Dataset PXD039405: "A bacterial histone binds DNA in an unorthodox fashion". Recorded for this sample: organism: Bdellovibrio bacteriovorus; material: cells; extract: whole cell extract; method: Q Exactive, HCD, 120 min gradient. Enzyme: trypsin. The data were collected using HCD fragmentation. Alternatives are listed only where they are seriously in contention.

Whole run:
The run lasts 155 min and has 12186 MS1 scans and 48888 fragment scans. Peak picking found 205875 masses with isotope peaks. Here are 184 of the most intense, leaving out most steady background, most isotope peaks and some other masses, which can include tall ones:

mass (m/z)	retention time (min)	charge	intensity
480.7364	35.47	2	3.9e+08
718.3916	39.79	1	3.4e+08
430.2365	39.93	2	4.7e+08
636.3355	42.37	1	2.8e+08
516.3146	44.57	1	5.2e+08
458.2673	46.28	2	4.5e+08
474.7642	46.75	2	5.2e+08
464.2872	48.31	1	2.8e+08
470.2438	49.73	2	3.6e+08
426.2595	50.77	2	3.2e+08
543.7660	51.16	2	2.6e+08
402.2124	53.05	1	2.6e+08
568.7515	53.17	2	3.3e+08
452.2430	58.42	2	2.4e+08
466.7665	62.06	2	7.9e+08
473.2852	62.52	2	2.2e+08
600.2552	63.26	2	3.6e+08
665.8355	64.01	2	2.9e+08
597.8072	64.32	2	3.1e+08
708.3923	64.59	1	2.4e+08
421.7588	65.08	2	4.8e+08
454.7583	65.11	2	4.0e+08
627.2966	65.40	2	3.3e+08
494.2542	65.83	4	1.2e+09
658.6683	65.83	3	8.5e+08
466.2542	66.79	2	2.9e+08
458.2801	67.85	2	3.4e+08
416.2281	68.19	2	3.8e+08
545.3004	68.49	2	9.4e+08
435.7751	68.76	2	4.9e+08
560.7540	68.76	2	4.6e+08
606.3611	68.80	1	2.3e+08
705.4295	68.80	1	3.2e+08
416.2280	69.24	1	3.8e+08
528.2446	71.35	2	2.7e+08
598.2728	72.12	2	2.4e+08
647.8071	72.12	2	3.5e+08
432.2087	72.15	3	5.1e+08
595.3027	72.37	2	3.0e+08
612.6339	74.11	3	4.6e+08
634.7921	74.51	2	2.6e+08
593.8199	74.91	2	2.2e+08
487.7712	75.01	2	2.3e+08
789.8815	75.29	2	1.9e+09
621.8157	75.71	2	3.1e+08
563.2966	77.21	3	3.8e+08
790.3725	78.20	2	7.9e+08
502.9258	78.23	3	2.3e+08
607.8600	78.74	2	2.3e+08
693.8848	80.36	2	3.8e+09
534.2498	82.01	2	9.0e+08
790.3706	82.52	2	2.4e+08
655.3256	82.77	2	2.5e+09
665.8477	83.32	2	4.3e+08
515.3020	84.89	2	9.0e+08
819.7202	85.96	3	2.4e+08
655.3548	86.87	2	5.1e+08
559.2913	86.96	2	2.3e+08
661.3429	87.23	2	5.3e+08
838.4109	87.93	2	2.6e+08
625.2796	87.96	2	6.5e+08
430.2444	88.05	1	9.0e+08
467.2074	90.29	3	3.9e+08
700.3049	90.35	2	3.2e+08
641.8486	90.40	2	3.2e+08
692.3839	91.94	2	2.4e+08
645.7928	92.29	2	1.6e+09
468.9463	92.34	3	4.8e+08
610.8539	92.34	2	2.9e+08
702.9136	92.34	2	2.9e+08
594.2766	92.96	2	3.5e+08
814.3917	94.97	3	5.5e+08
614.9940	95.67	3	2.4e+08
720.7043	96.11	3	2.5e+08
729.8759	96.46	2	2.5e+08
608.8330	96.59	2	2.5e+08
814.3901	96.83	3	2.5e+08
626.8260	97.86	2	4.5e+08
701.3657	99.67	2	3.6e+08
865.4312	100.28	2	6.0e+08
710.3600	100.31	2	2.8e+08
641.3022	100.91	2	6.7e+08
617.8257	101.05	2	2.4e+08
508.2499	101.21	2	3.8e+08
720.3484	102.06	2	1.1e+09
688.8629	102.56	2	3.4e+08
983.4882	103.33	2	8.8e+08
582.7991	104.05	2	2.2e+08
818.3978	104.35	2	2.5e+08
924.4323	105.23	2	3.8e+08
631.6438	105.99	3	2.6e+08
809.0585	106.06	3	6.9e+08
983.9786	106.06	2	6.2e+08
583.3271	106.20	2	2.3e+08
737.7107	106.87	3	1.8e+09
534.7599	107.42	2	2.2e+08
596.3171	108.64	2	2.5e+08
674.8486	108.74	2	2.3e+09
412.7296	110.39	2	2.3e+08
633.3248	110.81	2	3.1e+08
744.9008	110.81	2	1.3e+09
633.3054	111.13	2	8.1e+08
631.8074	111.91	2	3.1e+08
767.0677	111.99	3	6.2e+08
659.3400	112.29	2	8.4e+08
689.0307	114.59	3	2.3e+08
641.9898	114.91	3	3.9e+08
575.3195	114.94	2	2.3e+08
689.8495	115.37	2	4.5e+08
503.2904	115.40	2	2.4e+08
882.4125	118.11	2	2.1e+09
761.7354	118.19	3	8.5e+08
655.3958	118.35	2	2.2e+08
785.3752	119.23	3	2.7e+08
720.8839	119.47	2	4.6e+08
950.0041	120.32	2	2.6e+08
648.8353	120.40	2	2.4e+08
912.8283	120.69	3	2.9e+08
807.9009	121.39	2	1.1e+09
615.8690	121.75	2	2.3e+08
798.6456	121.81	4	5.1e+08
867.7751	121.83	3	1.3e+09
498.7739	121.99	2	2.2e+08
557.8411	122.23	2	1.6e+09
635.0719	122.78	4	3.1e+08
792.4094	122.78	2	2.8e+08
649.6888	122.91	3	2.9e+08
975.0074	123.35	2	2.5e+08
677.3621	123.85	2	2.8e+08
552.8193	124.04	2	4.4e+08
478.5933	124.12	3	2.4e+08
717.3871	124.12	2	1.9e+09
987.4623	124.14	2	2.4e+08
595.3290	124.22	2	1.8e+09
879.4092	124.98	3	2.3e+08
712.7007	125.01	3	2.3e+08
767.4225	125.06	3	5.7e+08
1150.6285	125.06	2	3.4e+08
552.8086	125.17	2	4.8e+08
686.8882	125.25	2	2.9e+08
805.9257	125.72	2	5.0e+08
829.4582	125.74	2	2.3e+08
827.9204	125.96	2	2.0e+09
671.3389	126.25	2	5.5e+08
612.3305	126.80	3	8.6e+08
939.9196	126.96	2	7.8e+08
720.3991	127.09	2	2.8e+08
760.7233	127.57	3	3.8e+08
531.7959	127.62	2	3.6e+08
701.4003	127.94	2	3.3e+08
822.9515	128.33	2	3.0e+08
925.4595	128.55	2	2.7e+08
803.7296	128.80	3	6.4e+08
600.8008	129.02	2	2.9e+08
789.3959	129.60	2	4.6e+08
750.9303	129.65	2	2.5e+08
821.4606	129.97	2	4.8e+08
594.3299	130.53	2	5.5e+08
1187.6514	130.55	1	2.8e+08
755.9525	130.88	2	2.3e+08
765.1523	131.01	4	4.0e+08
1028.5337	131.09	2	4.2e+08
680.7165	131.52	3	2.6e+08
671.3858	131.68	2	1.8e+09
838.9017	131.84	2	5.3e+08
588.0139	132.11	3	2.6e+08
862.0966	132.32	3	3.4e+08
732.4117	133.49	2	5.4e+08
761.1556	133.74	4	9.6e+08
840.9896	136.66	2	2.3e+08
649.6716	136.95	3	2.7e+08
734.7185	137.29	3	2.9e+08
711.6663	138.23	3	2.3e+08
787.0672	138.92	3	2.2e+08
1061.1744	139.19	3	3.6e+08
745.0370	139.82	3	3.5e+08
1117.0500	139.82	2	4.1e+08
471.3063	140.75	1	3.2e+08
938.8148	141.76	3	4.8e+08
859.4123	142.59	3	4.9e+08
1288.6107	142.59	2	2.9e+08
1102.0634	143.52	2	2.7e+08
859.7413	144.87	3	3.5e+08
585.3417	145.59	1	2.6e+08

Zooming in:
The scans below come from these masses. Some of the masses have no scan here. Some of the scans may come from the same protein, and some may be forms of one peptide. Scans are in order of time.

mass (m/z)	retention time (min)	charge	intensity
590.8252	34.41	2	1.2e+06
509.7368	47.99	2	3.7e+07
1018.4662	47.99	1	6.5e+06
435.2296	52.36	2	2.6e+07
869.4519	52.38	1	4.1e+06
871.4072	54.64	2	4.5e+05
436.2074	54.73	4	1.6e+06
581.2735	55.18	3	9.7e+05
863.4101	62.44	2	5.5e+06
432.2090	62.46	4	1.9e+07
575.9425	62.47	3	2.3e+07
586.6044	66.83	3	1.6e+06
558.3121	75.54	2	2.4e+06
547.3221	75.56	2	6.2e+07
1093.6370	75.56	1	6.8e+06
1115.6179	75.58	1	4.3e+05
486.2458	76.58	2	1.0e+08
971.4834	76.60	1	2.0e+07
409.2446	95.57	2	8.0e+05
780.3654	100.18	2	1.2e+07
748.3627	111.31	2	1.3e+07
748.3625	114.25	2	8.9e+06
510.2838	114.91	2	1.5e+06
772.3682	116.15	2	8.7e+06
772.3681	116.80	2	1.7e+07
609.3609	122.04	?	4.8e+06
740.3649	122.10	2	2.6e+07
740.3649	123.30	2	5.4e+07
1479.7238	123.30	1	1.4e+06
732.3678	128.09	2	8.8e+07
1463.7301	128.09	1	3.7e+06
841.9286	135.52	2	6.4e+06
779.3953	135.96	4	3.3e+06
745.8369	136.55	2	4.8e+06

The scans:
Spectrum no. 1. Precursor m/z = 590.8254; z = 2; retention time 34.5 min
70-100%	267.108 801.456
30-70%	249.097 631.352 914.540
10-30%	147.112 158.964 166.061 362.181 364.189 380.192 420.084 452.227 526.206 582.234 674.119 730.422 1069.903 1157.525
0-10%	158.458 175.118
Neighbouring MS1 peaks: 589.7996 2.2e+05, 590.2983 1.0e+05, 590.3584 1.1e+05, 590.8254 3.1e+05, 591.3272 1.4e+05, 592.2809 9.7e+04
First choice: EHIAVAEAK[Carbamidomethyl]R
Match probability: 70%
Not ruled out: none found
Protein: Small ribosomal subunit protein uS2 (rpsB, Q6MGY6), if the peptide is right
What each peak is:
175.12: y1
249.10: b2-H2O
267.11: b2
362.18: b3-H2O
380.19: b3
631.35: y5
730.42: y6
801.46: y7
914.54: y8

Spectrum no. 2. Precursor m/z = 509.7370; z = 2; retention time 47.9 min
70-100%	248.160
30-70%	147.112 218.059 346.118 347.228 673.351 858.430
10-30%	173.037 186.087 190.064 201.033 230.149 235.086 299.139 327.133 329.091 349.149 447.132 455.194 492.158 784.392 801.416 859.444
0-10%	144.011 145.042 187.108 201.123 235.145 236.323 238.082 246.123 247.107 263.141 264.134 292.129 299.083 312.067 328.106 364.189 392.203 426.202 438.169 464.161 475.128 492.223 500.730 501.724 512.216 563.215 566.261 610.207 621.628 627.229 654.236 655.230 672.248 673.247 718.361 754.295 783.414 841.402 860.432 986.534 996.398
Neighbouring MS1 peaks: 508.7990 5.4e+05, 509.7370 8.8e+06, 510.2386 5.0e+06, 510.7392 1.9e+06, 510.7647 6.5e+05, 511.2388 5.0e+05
First choice: C[Carbamidomethyl]GQYYVTK
Match probability: 99%
Not ruled out: none found
Protein: Small ribosomal subunit protein uS2 (rpsB, Q6MGY6)
What each peak is:
147.11: y1
186.09: internal GQ
190.06: a2
201.12: internal VT
218.06: b2
230.15: y2-H2O
235.15: internal YV-CO
248.16: y2
263.14: internal YV
264.13: internal QY-CO
292.13: internal QY
299.14: internal YY-CO
327.13: internal YY
328.11: b3-H2O
329.09: b3-NH3
346.12: b3
347.23: y3
349.15: internal GQY
364.19: internal YVT
392.20: y6-H2O++
426.20: internal YYV
455.19: internal QYY
492.16: b4-NH3
500.73: p-H2O++
512.22: internal GQYY
654.24: b5-H2O
672.25: b5
673.35: y5
754.30: b6-NH3
784.39: y6-NH3
801.42: y6
841.40: y7-NH3
858.43: y7

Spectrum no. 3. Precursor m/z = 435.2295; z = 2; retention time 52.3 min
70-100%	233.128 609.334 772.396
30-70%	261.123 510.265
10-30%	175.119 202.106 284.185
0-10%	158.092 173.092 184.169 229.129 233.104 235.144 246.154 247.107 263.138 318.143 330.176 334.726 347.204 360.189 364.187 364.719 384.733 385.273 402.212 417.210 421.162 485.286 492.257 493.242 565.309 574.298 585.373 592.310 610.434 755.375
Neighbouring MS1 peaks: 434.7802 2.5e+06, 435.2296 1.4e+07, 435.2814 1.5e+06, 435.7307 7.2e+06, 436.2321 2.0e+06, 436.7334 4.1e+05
First choice: PYVYTAR
Match probability: 99%
Not ruled out: none found
Protein: Small ribosomal subunit protein uS2 (rpsB, Q6MGY6)
What each peak is:
158.09: y1-NH3
173.09: internal TA
175.12: y1
229.13: y2-NH3
233.13: a2
235.14: internal YV-CO
246.15: y2
261.12: b2
263.14: internal YV
330.18: y3-NH3
347.20: y3
360.19: b3
364.19: internal VYT
492.26: y4-H2O
493.24: y4-NH3
510.27: y4
592.31: y5-NH3
609.33: y5
755.38: y6-NH3
772.40: y6

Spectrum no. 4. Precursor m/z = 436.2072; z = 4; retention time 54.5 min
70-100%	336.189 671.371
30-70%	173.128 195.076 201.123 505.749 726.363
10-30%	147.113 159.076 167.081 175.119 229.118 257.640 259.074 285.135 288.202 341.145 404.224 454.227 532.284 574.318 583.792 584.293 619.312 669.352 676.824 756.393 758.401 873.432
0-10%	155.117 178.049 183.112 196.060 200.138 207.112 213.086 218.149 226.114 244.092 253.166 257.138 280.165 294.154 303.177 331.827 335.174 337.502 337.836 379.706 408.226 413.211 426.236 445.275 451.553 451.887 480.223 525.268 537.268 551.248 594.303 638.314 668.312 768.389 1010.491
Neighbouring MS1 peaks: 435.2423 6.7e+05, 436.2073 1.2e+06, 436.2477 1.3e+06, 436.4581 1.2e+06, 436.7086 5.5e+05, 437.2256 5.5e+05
First choice: EM[Oxidation]LDAGVHFGHQTQR
Match probability: 99%
Not ruled out: none found
Protein: Small ribosomal subunit protein uS2 (rpsB, Q6MGY6)
What each peak is:
175.12: y1
213.09: b2-CH4SO
244.09: internal DAG
257.64: y4-H2O++
259.07: b2-H2O
294.15: internal GVH
303.18: y2
335.17: y5++
337.50: y8+++
337.84: y8+++ isotope
404.22: y3
413.21: y11+++
451.55: y12+++
451.89: y12+++ isotope
505.75: y8++
532.28: y4
583.79: y10++
584.29: y10++ isotope
619.31: y11++
668.31: y12-NH3++
676.82: y12++
726.36: y6
873.43: y7
1010.49: y8

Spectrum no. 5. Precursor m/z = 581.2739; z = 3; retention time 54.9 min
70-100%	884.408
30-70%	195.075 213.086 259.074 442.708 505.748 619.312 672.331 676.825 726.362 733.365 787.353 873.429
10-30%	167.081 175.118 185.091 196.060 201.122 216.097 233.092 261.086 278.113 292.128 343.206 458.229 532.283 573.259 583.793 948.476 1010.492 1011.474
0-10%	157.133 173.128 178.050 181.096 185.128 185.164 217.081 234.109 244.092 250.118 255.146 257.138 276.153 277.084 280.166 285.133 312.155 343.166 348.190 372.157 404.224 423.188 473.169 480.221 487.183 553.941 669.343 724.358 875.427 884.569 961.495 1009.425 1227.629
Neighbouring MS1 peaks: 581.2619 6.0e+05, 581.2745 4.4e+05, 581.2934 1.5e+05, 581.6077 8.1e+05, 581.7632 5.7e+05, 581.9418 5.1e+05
The same neutral mass as scan 4, in a different charge state and at about the same time. Recurring here: scan 4's y4, y6, y7, y8, y8++, y10++, y11++ and y12++.
First choice: EM[Oxidation]LDAGVHFGHQTQR
Match probability: 99%
Not ruled out: none found
Protein: Small ribosomal subunit protein uS2 (rpsB, Q6MGY6)
What each peak is:
175.12: y1
213.09: b2-CH4SO
244.09: internal DAG
259.07: b2-H2O
277.08: b2
372.16: b3-H2O
404.22: y3
487.18: b4-H2O
505.75: y8++
532.28: y4
583.79: y10++
619.31: y11++
669.34: y5
676.83: y12++
724.36: y13-H2O++
726.36: y6
733.37: y13++
873.43: y7
1010.49: y8
Likely interfering peptide: YNPDVDDAPR, 2+, precursor 581.26. Ions: b2 278.11, y3 343.21, y5 573.26, y6 672.33, y7 787.35, y8 884.41

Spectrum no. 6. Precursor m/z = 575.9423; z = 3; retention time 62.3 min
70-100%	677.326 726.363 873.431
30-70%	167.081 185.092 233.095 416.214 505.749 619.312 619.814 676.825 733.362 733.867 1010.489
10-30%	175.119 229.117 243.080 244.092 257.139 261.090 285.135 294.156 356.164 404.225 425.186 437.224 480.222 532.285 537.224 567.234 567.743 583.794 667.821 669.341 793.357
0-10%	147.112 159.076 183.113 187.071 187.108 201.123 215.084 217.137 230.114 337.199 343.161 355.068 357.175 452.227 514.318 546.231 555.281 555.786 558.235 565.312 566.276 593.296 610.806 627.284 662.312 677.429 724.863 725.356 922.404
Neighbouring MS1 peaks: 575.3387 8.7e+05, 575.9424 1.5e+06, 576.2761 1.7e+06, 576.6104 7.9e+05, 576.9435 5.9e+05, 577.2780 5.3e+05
Relative to scan 4, the neutral mass is about 15.99 Da lighter. Recurring here: scan 4's y4, y6, y7, y8, y8++, y10++, y11++ and y12++.
First choice: EMLDAGVHFGHQTQR
Match probability: 99%
Not ruled out: none found
Protein: Small ribosomal subunit protein uS2 (rpsB, Q6MGY6)
What each peak is:
159.08: internal DA-CO
175.12: y1
187.07: internal DA
201.12: internal LD-CO
229.12: internal LD
230.11: internal QT
233.10: a2
243.08: b2-H2O
244.09: internal DAG
257.14: internal HF-CO
261.09: b2
285.14: internal HF
294.16: internal GVH
343.16: internal DAGV
356.16: b3-H2O
357.18: internal LDAG
404.23: y3
437.22: y7++
505.75: y8++
532.29: y4
555.28: y9++
583.79: y10++
619.31: y11++
619.81: y11++ isotope
667.82: y12-H2O++
669.34: y5
676.83: y12++
677.33: y12++ isotope
726.36: y6
733.36: y13++
733.87: y13++ isotope
873.43: y7
1010.49: y8

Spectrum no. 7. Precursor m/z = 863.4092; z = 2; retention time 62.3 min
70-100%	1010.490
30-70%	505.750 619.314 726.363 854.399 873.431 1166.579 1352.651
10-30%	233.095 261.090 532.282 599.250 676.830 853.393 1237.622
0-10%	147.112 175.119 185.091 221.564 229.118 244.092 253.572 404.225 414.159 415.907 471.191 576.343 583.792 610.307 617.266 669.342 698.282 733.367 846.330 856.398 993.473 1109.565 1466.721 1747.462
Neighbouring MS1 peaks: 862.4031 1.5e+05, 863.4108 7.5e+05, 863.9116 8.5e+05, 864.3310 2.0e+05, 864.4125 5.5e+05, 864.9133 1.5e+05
The same neutral mass as scan 6, in a different charge state and at about the same time. Shared peaks include that scan's y6, y7, y8, y8++, y10++, y11++, y12++ and y13++.
First choice: EMLDAGVHFGHQTQR
Match probability: 99%
Not ruled out: none found
Protein: Small ribosomal subunit protein uS2 (rpsB, Q6MGY6)
What each peak is:
175.12: y1
229.12: internal LD
233.10: a2
244.09: internal DAG
261.09: b2
404.23: y3
471.19: b4-H2O
505.75: y8++
532.28: y4
583.79: y10++
599.25: b6-H2O
610.31: y11-H2O++
619.31: y11++
669.34: y5
676.83: y12++
726.36: y6
733.37: y13++
853.39: b8
854.40: p-H2O++
856.40: y7-NH3
873.43: y7
993.47: y8-NH3
1010.49: y8
1109.57: y9
1166.58: y10
1237.62: y11
1352.65: y12

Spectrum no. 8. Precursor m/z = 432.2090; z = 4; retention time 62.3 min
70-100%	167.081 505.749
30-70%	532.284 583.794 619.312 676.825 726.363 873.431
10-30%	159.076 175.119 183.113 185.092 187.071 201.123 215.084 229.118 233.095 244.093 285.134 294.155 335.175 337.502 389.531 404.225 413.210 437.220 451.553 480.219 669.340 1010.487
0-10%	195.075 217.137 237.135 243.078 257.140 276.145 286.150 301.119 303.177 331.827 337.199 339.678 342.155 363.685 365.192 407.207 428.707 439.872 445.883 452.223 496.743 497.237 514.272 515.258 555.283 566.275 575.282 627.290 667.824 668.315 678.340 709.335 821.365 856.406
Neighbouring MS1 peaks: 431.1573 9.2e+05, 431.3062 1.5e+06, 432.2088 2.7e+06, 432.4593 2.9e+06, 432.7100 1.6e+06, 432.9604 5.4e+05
The same neutral mass as scan 6, in a different charge state and at about the same time. Shared peaks include scan 6's y7, y7++, y8, y8++, y9++, y10++, y11++ and y12++.
First choice: EMLDAGVHFGHQTQR
Match probability: 99%
Not ruled out: none found
Protein: Small ribosomal subunit protein uS2 (rpsB, Q6MGY6)
What each peak is:
159.08: internal DA-CO
175.12: y1
187.07: internal DA
201.12: internal LD-CO
229.12: internal LD
233.10: a2
237.14: internal VH
243.08: b2-H2O
244.09: internal DAG
257.14: internal HF-CO
285.13: internal HF
286.15: y2-NH3
294.16: internal GVH
303.18: y2
335.18: y5++
337.50: y8+++
342.16: internal HFG
363.69: y6++
365.19: internal AGVH
389.53: y10+++
404.23: y3
413.21: y11+++
428.71: y7-NH3++
437.22: y7++
451.55: y12+++
496.74: y8-H2O++
497.24: y8-NH3++
505.75: y8++
514.27: y4-H2O
515.26: y4-NH3
532.28: y4
555.28: y9++
575.28: y10-NH3++
583.79: y10++
619.31: y11++
667.82: y12-H2O++
668.32: y12-NH3++
669.34: y5
676.83: y12++
709.34: y6-NH3
726.36: y6
856.41: y7-NH3
873.43: y7
1010.49: y8

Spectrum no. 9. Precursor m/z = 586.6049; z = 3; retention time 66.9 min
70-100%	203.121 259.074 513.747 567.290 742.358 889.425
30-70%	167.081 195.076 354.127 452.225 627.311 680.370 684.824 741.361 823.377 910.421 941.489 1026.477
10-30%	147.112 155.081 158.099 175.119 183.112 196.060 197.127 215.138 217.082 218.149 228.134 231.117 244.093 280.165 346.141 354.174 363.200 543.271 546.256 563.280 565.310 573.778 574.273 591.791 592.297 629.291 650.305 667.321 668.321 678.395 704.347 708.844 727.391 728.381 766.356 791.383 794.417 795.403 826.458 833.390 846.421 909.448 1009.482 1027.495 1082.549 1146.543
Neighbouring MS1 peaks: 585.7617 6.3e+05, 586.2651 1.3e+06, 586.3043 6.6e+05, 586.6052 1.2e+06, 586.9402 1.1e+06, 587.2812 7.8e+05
Relative to scan 5, the neutral mass is about 15.99 Da heavier. Shared peaks include scan 5's y1. Shifted by that mass, divided by the ion's charge: that scan's y6 to 742.36, y7 to 889.43, y8 to 1026.48, y8++ to 513.75, y10++ to 591.79.
First choice: EM[Oxidation]LDAGVHFGH[Oxidation]QTQR
Match probability: 70%
Not ruled out: none found
Protein: Small ribosomal subunit protein uS2 (rpsB, Q6MGY6), if the peptide is right
What each peak is:
175.12: y1
228.13: internal AGV
244.09: internal DAG
259.07: b2-H2O
513.75: y8++
563.28: y9++
591.79: y10++
592.30: y10++ isotope
627.31: y11++
667.32: y5-H2O
668.32: b7-CH4SO
684.82: y12++
741.36: y13++
742.36: y6
889.43: y7
1026.48: y8

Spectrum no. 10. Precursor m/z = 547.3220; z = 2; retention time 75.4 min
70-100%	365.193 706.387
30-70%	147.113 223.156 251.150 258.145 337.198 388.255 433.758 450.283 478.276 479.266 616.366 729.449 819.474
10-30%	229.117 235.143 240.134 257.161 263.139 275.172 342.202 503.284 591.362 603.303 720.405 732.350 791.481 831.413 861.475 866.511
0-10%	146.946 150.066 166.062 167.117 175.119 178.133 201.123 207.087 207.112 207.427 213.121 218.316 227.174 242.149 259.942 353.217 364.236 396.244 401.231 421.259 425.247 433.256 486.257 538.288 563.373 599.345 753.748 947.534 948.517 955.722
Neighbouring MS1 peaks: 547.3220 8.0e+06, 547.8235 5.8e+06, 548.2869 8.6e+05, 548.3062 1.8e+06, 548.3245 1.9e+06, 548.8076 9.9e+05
First choice: GGIHIIDLQK
Match probability: 99%
Not ruled out: none found
Protein: Small ribosomal subunit protein uS2 (rpsB, Q6MGY6)
What each peak is:
147.11: y1
201.12: internal ID-CO
223.16: internal IH-CO
227.17: internal II
229.12: internal ID
242.15: internal LQ
251.15: internal IH
257.16: y2-H2O
258.15: y2-NH3
275.17: y2
337.20: a4
342.20: internal IID
364.24: internal IHI
365.19: b4
388.26: y3
401.23: b8-H2O++
425.25: y7-NH3++
433.76: y7++
450.28: a5
478.28: b5
486.26: y4-NH3
503.28: y4
591.36: b6
599.35: y5-NH3
616.37: y5
706.39: b7
729.45: y6
791.48: a8
819.47: b8
866.51: y7
947.53: b9

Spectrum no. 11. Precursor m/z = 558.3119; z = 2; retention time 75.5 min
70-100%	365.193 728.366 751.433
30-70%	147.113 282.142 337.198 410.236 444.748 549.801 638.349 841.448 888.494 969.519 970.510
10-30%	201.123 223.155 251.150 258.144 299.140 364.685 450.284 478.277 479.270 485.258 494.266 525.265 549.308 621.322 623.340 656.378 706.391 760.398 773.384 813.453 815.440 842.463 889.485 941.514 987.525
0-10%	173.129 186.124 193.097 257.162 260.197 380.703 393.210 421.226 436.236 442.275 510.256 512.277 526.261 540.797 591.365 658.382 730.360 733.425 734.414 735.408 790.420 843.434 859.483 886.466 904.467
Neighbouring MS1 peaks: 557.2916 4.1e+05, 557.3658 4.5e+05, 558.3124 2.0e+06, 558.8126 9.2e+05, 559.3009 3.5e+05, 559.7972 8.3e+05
Compared with scan 10, this peptide measures about 21.98 Da heavier. The peaks in common include scan 10's b4, b5, b6 and y1. Moved by the same mass: scan 10's b7 to 728.37, b8 to 841.45, b9 to 969.52, y4 to 525.27, y5 to 638.35.
First choice: GGIHIIDLQK plus a sodium ion in place of a proton (+21.982 Da), site not determined
Match probability: 90%
Not ruled out: none found
Protein: Small ribosomal subunit protein uS2 (rpsB, Q6MGY6)
What each peak is:
147.11: y1
223.16: internal IH-CO
251.15: internal IH
257.16: y2-H2O
258.14: y2-NH3
337.20: a4
364.69: b7++
365.19: b4
421.23: b8++
436.24: y7-NH3++
444.75: y7++
450.28: a5
478.28: b5
485.26: b9++
525.27: y4
549.31: p-H2O++
549.80: p-NH3++
591.37: b6
621.32: y5-NH3
638.35: y5
728.37: b7
733.43: y6-H2O
734.41: y6-NH3
751.43: y6
841.45: b8
888.49: y7
941.51: a9
969.52: b9

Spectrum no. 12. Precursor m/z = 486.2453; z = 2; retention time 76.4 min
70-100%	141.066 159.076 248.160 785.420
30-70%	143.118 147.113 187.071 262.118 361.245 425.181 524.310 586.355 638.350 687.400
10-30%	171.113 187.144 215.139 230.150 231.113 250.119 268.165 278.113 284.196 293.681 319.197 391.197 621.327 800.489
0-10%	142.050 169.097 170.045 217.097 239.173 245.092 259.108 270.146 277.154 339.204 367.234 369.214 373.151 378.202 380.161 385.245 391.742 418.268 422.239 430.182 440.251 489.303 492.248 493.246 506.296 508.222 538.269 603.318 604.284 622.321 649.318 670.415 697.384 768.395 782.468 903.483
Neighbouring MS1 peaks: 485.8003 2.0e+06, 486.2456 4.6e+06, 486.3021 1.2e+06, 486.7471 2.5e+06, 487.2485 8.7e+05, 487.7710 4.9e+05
First choice: GEFNYLTK
Match probability: 99%
Not ruled out: none found
Protein: Small ribosomal subunit protein uS2 (rpsB, Q6MGY6)
What each peak is:
147.11: y1
159.08: a2
187.07: b2
187.14: internal LT-CO
215.14: internal LT
230.15: y2-H2O
248.16: y2
250.12: internal NY-CO
262.12: internal FN
277.15: internal YL
278.11: internal NY
361.25: y3
378.20: internal YLT
391.20: internal NYL
425.18: internal FNY
492.25: internal NYLT
506.30: y4-H2O
524.31: y4
538.27: internal FNYL
621.33: y5-NH3
638.35: y5
768.40: y6-NH3
785.42: y6
Likely interfering peptide: GLLTPAVATK, 2+, precursor 485.80. Ions: b2 171.11, b3 284.20, y3 319.20, b4 385.25, y4 418.27, y5 489.30, y6 586.36, y7 687.40, y8 800.49

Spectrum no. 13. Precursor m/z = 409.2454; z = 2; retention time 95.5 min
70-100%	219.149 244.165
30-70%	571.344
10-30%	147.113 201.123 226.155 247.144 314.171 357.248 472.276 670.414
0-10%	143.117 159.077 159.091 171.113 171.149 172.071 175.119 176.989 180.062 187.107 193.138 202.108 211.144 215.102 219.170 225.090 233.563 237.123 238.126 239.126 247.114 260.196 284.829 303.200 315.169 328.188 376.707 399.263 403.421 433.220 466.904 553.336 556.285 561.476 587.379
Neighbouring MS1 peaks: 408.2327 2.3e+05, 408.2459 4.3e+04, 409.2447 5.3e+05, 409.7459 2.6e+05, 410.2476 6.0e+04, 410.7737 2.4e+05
First choice: FVVDLPK
Match probability: 99%
Not ruled out: none found
Protein: Small ribosomal subunit protein uS2 (rpsB, Q6MGY6)
What each peak is:
147.11: y1
187.11: internal VD-CO
211.14: internal LP
215.10: internal VD
219.15: a2
226.16: y2-H2O
244.17: y2
247.14: b2
314.17: internal VVD
328.19: internal VDL
357.25: y3
472.28: y4
553.34: y5-H2O
571.34: y5
670.41: y6

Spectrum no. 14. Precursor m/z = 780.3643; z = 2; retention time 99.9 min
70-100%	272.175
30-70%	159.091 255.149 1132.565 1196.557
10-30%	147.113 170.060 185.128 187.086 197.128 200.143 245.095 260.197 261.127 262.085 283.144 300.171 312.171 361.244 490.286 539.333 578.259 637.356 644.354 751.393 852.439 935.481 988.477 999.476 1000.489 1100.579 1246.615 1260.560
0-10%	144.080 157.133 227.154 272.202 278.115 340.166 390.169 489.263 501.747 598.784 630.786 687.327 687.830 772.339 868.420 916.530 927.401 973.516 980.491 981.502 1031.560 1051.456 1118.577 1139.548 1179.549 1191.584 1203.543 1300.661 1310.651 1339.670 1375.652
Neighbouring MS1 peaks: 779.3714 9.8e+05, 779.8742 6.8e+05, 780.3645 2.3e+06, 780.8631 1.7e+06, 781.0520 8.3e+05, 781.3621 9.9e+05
First choice: WLGGM[Oxidation]M[Oxidation]TNFETIK
Match probability: 99%
Not ruled out: none found
Protein: Small ribosomal subunit protein uS2 (rpsB, Q6MGY6)
What each peak is:
147.11: y1
159.09: imm. W
260.20: y2
262.09: internal GGM[Oxidation]
272.18: a2
300.17: b2
361.24: y3
490.29: y4
598.78: y11-CH4SO++
630.79: y11++
637.36: y5
687.33: y12++
687.83: y12++ isotope
751.39: y6
852.44: y7
935.48: y8-CH4SO
999.48: y8
1196.56: y11-CH4SO
1203.54: y10
1260.56: y11

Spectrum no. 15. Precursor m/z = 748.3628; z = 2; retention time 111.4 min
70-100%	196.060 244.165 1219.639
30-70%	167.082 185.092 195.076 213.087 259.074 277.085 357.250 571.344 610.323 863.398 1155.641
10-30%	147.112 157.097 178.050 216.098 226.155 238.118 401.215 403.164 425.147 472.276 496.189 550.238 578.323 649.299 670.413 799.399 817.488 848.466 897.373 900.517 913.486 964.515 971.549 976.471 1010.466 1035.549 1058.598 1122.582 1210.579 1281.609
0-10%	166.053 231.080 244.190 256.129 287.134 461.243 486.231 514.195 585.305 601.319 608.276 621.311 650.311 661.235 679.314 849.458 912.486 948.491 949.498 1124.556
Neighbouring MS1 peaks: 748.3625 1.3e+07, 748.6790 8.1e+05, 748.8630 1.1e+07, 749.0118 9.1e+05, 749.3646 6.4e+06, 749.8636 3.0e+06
Compared with scan 13, the neutral mass is about 678.23 Da heavier. Recurring here: scan 13's y1, y2, y3, y4, y5 and y6.
First choice: EM[Oxidation]PSAM[Oxidation]FVVDLPK
Match probability: 99%
Not ruled out: none found
Protein: Small ribosomal subunit protein uS2 (rpsB, Q6MGY6)
What each peak is:
147.11: y1
157.10: internal PS-CO
167.08: internal PS-H2O
185.09: internal PS
213.09: b2-CH4SO
226.16: y2-H2O
238.12: internal PSA-H2O
244.17: y2
256.13: internal PSA
259.07: b2-H2O
277.09: b2
357.25: y3
403.16: internal M[Oxidation]PSA
461.24: internal FVVD
472.28: y4
514.20: b5-H2O
571.34: y5
578.32: y11-CH4SO++
601.32: y11-H2O++
610.32: y11++
649.30: internal PSAM[Oxidation]FV
661.24: b6-H2O
670.41: y6
817.49: y7
900.52: y8-CH4SO
964.52: y8
971.55: y9-CH4SO
1035.55: y9
1122.58: y10
1155.64: y11-CH4SO
1219.64: y11
Likely interfering peptide: SQASLLSMYDPER, 2+, precursor 748.85. Ions: b2 216.10, b3 287.13, y3 401.22, y7 897.37, y8 1010.47, y10 1210.58, y11 1281.61

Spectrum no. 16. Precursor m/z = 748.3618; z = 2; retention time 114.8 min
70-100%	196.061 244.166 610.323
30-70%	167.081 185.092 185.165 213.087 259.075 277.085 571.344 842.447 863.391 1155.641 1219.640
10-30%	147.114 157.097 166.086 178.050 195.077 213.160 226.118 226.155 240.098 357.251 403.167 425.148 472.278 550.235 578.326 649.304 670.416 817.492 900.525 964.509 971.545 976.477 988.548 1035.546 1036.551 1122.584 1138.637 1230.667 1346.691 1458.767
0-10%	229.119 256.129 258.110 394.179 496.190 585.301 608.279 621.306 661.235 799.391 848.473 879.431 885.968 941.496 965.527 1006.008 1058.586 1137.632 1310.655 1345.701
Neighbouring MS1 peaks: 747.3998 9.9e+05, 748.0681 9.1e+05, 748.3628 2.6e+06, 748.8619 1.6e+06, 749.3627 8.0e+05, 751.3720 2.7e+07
Same precursor as scan 15, but 3 min later. Shared peaks include that scan's y5, y6, y7, y8, y9, y10, y11 and y11++.
First choice: EM[Oxidation]PSAM[Oxidation]FVVDLPK
Match probability: 99%
Not ruled out: none found
Protein: Small ribosomal subunit protein uS2 (rpsB, Q6MGY6)
What each peak is:
147.11: y1
213.09: b2-CH4SO
226.16: y2-H2O
244.17: y2
256.13: internal PSA
259.08: b2-H2O
277.09: b2
357.25: y3
394.18: internal M[Oxidation]FV
403.17: internal M[Oxidation]PSA
472.28: y4
550.24: internal PSAM[Oxidation]F
571.34: y5
578.33: y11-CH4SO++
610.32: y11++
649.30: internal PSAM[Oxidation]FV
661.24: b6-H2O
670.42: y6
817.49: y7
900.53: y8-CH4SO
964.51: y8
1035.55: y9
1036.55: y9 isotope
1058.59: y10-CH4SO
1122.58: y10
1155.64: y11-CH4SO
1219.64: y11

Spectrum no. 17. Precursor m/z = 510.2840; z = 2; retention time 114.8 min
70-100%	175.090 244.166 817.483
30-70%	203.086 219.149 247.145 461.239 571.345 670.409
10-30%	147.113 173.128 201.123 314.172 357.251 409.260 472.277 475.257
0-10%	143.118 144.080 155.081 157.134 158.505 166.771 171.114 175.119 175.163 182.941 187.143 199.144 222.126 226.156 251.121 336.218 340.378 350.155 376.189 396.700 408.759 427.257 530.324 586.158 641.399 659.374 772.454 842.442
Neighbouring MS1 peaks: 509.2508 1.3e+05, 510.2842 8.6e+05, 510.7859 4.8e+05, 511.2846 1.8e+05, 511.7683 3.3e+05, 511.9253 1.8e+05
Compared with scan 13, this peptide measures about 202.08 Da heavier. Shared peaks include scan 13's y1, y2, y3, y4, y5 and y6.
First choice: AMFVVDLPK
Match probability: 99%
Not ruled out: none found
Protein: Small ribosomal subunit protein uS2 (rpsB, Q6MGY6)
What each peak is:
147.11: y1
175.09: a2
199.14: internal VV
203.09: b2
219.15: internal FV-CO
226.16: y2-H2O
244.17: y2
247.15: internal FV
314.17: internal VVD
350.16: b3
357.25: y3
427.26: internal VVDL
461.24: internal FVVD
472.28: y4
571.35: y5
670.41: y6
817.48: y7

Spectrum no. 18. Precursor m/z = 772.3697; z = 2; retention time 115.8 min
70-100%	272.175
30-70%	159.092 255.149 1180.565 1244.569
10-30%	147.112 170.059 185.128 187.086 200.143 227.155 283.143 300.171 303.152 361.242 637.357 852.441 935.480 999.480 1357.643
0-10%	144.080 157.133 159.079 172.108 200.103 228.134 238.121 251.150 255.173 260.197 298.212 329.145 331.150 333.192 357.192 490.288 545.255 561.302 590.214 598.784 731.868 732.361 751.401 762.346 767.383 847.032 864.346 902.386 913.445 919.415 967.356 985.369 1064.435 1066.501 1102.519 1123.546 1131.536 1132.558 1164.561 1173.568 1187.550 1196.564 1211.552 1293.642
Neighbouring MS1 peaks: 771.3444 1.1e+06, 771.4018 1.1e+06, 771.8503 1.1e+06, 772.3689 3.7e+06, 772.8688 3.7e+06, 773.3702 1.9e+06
Compared with scan 14, the neutral mass is about 15.99 Da lighter. The peaks in common include scan 14's y1, y2, y3, y4, y5, y6, y7 and y8. Moved by the same mass: that scan's y10 to 1187.55, y11 to 1244.57.
First choice: WLGGMM[Oxidation]TNFETIK
Match probability: 99%
Not ruled out: none found
Protein: Small ribosomal subunit protein uS2 (rpsB, Q6MGY6)
What each peak is:
147.11: y1
159.09: imm. W
228.13: internal LGG
260.20: y2
272.18: a2
300.17: b2
357.19: b3
361.24: y3
490.29: y4
545.26: b5
637.36: y5
751.40: y6
852.44: y7
935.48: y8-CH4SO
999.48: y8
1123.55: y10-CH4SO
1180.57: y11-CH4SO
1187.55: y10
1244.57: y11
1357.64: y12

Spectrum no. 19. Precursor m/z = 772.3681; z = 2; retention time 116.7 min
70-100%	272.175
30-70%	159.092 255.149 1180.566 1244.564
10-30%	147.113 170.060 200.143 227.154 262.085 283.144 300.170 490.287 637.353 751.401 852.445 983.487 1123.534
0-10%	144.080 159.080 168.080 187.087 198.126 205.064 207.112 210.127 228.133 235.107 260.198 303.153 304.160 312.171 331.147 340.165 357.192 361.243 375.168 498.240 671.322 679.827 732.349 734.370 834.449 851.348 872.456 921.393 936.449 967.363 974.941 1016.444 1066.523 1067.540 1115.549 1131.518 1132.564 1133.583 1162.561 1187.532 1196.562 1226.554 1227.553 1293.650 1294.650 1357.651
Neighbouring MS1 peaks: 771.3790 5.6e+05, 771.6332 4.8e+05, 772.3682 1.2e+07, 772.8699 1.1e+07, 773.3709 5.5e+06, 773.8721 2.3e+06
The same precursor as scan 18. A modification may sit on another residue here, which would move the fragments between the two sites. Recurring here: scan 18's y3, y4, y5, y6, y7, y10, y11 and y12.
First choice: WLGGM[Oxidation]MTNFETIK
Match probability: 99%
Not ruled out: none found
Protein: Small ribosomal subunit protein uS2 (rpsB, Q6MGY6)
What each peak is:
147.11: y1
159.09: imm. W
205.06: internal GM[Oxidation]
228.13: internal LGG
260.20: y2
262.09: internal GGM[Oxidation]
272.18: a2
300.17: b2
357.19: b3
361.24: y3
375.17: internal LGGM[Oxidation]
490.29: y4
637.35: y5
734.37: y6-NH3
751.40: y6
852.45: y7
983.49: y8
1066.52: y9-CH4SO
1180.57: y11-CH4SO
1187.53: y10
1226.55: y11-H2O
1227.55: y11-H2O isotope
1244.56: y11
1293.65: y12-CH4SO
1357.65: y12

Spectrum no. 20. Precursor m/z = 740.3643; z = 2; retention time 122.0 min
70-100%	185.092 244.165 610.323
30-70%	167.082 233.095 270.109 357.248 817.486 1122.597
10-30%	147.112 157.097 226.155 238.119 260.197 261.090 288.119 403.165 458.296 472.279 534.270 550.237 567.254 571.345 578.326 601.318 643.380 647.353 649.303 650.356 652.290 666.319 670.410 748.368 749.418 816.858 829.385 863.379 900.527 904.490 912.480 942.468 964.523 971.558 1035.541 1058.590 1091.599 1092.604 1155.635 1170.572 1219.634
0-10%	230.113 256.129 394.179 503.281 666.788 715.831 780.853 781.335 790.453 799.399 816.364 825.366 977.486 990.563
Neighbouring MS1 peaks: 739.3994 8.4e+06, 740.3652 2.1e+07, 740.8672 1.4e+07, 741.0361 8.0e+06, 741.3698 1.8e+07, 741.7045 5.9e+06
Against scan 16, the neutral mass is about 16.00 Da lighter. Shared peaks include scan 16's y5, y6, y7, y8, y9, y10, y11 and y11++. Moved by the same mass: scan 16's b2 to 261.09.
First choice: EMPSAM[Oxidation]FVVDLPK
Match probability: 99%
Not ruled out: none found
Protein: Small ribosomal subunit protein uS2 (rpsB, Q6MGY6)
What each peak is:
147.11: y1
226.16: y2-H2O
233.10: a2
238.12: internal PSA-H2O
244.17: y2
256.13: internal PSA
261.09: b2
357.25: y3
394.18: internal M[Oxidation]FV
403.17: internal PSAM[Oxidation]
472.28: y4
550.24: internal PSAM[Oxidation]F
571.35: y5
578.33: y11-CH4SO++
601.32: y11-H2O++
610.32: y11++
649.30: internal PSAM[Oxidation]FV
670.41: y6
817.49: y7
964.52: y8
971.56: y9-CH4SO
1035.54: y9
1058.59: y10-CH4SO
1122.60: y10
1155.64: y11-CH4SO
1219.63: y11

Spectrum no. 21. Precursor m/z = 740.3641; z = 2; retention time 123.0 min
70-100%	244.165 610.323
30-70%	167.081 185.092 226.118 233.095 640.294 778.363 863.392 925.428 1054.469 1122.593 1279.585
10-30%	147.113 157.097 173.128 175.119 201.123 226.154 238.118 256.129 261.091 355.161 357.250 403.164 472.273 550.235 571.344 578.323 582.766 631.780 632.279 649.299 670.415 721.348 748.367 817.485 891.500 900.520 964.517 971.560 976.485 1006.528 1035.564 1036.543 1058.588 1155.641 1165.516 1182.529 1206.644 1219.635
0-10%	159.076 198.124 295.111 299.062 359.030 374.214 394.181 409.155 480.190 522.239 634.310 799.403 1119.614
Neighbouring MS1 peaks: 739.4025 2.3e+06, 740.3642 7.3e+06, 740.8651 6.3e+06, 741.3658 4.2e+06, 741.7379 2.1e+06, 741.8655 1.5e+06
The same precursor as scan 20. Shared peaks include that scan's y5, y6, y7, y8, y9, y10, y11 and y11++.
First choice: EMPSAM[Oxidation]FVVDLPK
Match probability: 99%
Not ruled out: none found
Protein: Small ribosomal subunit protein uS2 (rpsB, Q6MGY6)
What each peak is:
147.11: y1
226.15: y2-H2O
233.10: a2
238.12: internal PSA-H2O
244.17: y2
256.13: internal PSA
261.09: b2
357.25: y3
394.18: internal M[Oxidation]FV
403.16: internal PSAM[Oxidation]
472.27: y4
550.24: internal PSAM[Oxidation]F
571.34: y5
578.32: y11-CH4SO++
610.32: y11++
649.30: internal PSAM[Oxidation]FV
670.42: y6
817.49: y7
900.52: y8-CH4SO
964.52: y8
971.56: y9-CH4SO
1035.56: y9
1058.59: y10-CH4SO
1122.59: y10
1155.64: y11-CH4SO
1219.64: y11
Likely interfering peptide: SALSLDYQLIAGAR, 2+, precursor 739.40. Ions: b2 159.08, y1 175.12, y4 374.21, y8 891.50, y9 1006.53, y10 1119.61, y11 1206.64

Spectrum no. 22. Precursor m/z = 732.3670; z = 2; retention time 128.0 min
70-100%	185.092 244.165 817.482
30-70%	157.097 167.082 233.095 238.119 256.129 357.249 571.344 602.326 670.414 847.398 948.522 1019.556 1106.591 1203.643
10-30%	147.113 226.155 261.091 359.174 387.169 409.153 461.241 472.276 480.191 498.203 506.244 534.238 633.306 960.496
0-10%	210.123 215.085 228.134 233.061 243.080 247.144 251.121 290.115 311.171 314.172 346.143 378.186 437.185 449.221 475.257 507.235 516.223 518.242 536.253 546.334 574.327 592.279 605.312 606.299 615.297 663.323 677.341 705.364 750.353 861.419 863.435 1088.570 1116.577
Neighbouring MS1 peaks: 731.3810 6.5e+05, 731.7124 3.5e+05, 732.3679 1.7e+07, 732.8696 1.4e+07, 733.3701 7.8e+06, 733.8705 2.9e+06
Relative to scan 21, this peptide measures about 15.99 Da lighter. The peaks in common include that scan's b2, y1, y2, y3, y4, y5, y6 and y7. Moved by the same mass, divided by the ion's charge: scan 21's y8 to 948.52, y9 to 1019.56, y10 to 1106.59, y11 to 1203.64, y11++ to 602.33.
First choice: EMPSAMFVVDLPK
Match probability: 99%
Not ruled out: none found
Protein: Small ribosomal subunit protein uS2 (rpsB, Q6MGY6)
What each peak is:
147.11: y1
157.10: internal PS-CO
167.08: internal PS-H2O
185.09: internal PS
226.16: y2-H2O
233.10: a2
238.12: internal PSA-H2O
243.08: b2-H2O
244.17: y2
247.14: internal FV
256.13: internal PSA
261.09: b2
290.12: internal SAM
314.17: internal VVD
357.25: y3
378.19: internal MFV
387.17: internal MPSA
437.19: internal SAMF
449.22: internal AMFV
461.24: internal FVVD
472.28: y4
498.20: b5-H2O
534.24: internal PSAMF
571.34: y5
602.33: y11++
633.31: internal PSAMFV
670.41: y6
817.48: y7
948.52: y8
1019.56: y9
1106.59: y10
1203.64: y11

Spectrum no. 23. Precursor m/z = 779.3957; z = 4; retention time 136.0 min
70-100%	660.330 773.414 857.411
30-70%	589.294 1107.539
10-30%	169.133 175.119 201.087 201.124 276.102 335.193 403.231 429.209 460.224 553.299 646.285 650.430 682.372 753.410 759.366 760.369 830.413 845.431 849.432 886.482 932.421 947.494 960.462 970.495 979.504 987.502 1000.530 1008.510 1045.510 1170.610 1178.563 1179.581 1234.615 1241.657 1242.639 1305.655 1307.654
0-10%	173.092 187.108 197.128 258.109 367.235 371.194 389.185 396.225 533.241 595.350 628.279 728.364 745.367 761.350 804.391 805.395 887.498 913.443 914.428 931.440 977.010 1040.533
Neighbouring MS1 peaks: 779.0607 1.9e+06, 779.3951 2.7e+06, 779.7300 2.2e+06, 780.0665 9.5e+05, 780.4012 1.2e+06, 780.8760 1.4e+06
First choice: LGIPVVAIADTNSDPESVEYAIPGNDDAIR via the M+3 peak
Match probability: 60%
Not ruled out: none found
Protein: a variant or close relative of Small ribosomal subunit protein uS2 (rpsB, Q6MGY6), if the peptide is right
What each peak is:
175.12: y1
367.24: internal GIPV
371.19: internal AIAD
429.21: y8++
589.29: y5
650.43: b7
857.41: y8
970.50: y9

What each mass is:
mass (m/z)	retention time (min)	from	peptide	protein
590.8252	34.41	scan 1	EHIAVAEAK[Carbamidomethyl]R (uncertain)	rpsB, if the peptide is right
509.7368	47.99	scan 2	C[Carbamidomethyl]GQYYVTK	rpsB
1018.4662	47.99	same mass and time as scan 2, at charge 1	C[Carbamidomethyl]GQYYVTK	rpsB
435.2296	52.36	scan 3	PYVYTAR	rpsB
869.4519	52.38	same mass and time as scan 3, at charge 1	PYVYTAR	rpsB
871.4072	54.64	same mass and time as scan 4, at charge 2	EM[Oxidation]LDAGVHFGHQTQR	rpsB
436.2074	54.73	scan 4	EM[Oxidation]LDAGVHFGHQTQR	rpsB
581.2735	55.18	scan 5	EM[Oxidation]LDAGVHFGHQTQR	rpsB
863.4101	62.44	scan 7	EMLDAGVHFGHQTQR	rpsB
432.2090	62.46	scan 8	EMLDAGVHFGHQTQR	rpsB
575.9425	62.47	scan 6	EMLDAGVHFGHQTQR	rpsB
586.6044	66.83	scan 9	EM[Oxidation]LDAGVHFGH[Oxidation]QTQR (uncertain)	rpsB, if the peptide is right
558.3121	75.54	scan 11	GGIHIIDLQK with a sodium ion in place of a proton (+21.982 Da) (unlocalised)	rpsB
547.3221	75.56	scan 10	GGIHIIDLQK	rpsB
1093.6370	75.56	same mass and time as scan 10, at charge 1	GGIHIIDLQK	rpsB
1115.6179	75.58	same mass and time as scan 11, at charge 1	GGIHIIDLQK with a sodium ion in place of a proton (+21.982 Da); the site is not settled	rpsB
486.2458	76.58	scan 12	GEFNYLTK	rpsB
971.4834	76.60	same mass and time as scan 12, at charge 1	GEFNYLTK	rpsB
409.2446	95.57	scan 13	FVVDLPK	rpsB
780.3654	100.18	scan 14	WLGGM[Oxidation]M[Oxidation]TNFETIK	rpsB
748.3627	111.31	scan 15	EM[Oxidation]PSAM[Oxidation]FVVDLPK	rpsB
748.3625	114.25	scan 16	EM[Oxidation]PSAM[Oxidation]FVVDLPK	rpsB
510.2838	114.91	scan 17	AMFVVDLPK	rpsB
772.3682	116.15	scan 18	WLGGMM[Oxidation]TNFETIK	rpsB
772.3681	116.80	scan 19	WLGGM[Oxidation]MTNFETIK	rpsB
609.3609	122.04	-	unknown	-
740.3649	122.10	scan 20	EMPSAM[Oxidation]FVVDLPK	rpsB
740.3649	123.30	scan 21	EMPSAM[Oxidation]FVVDLPK	rpsB
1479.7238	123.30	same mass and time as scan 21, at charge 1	EMPSAM[Oxidation]FVVDLPK	rpsB
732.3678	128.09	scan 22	EMPSAMFVVDLPK	rpsB
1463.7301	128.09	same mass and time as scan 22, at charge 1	EMPSAMFVVDLPK	rpsB
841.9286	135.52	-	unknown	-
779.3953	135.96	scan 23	LGIPVVAIADTNSDPESVEYAIPGNDDAIR via the M+3 peak (uncertain)	a variant or close relative of rpsB, if the peptide is right
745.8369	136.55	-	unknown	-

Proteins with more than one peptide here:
- Scans 2, 3, 4, 5, 6, 7, 8, 10, 11, 12, 13, 14, 15, 16, 17, 18, 19, 20, 21 and 22: 9 peptides of Small ribosomal subunit protein uS2 (rpsB, Q6MGY6). These scans cover residues 8-22, 29-45, 87-94, 96-108, 124-131 and 156-168 of its 313 residues. Scans 1, 9 and 23 may belong here too.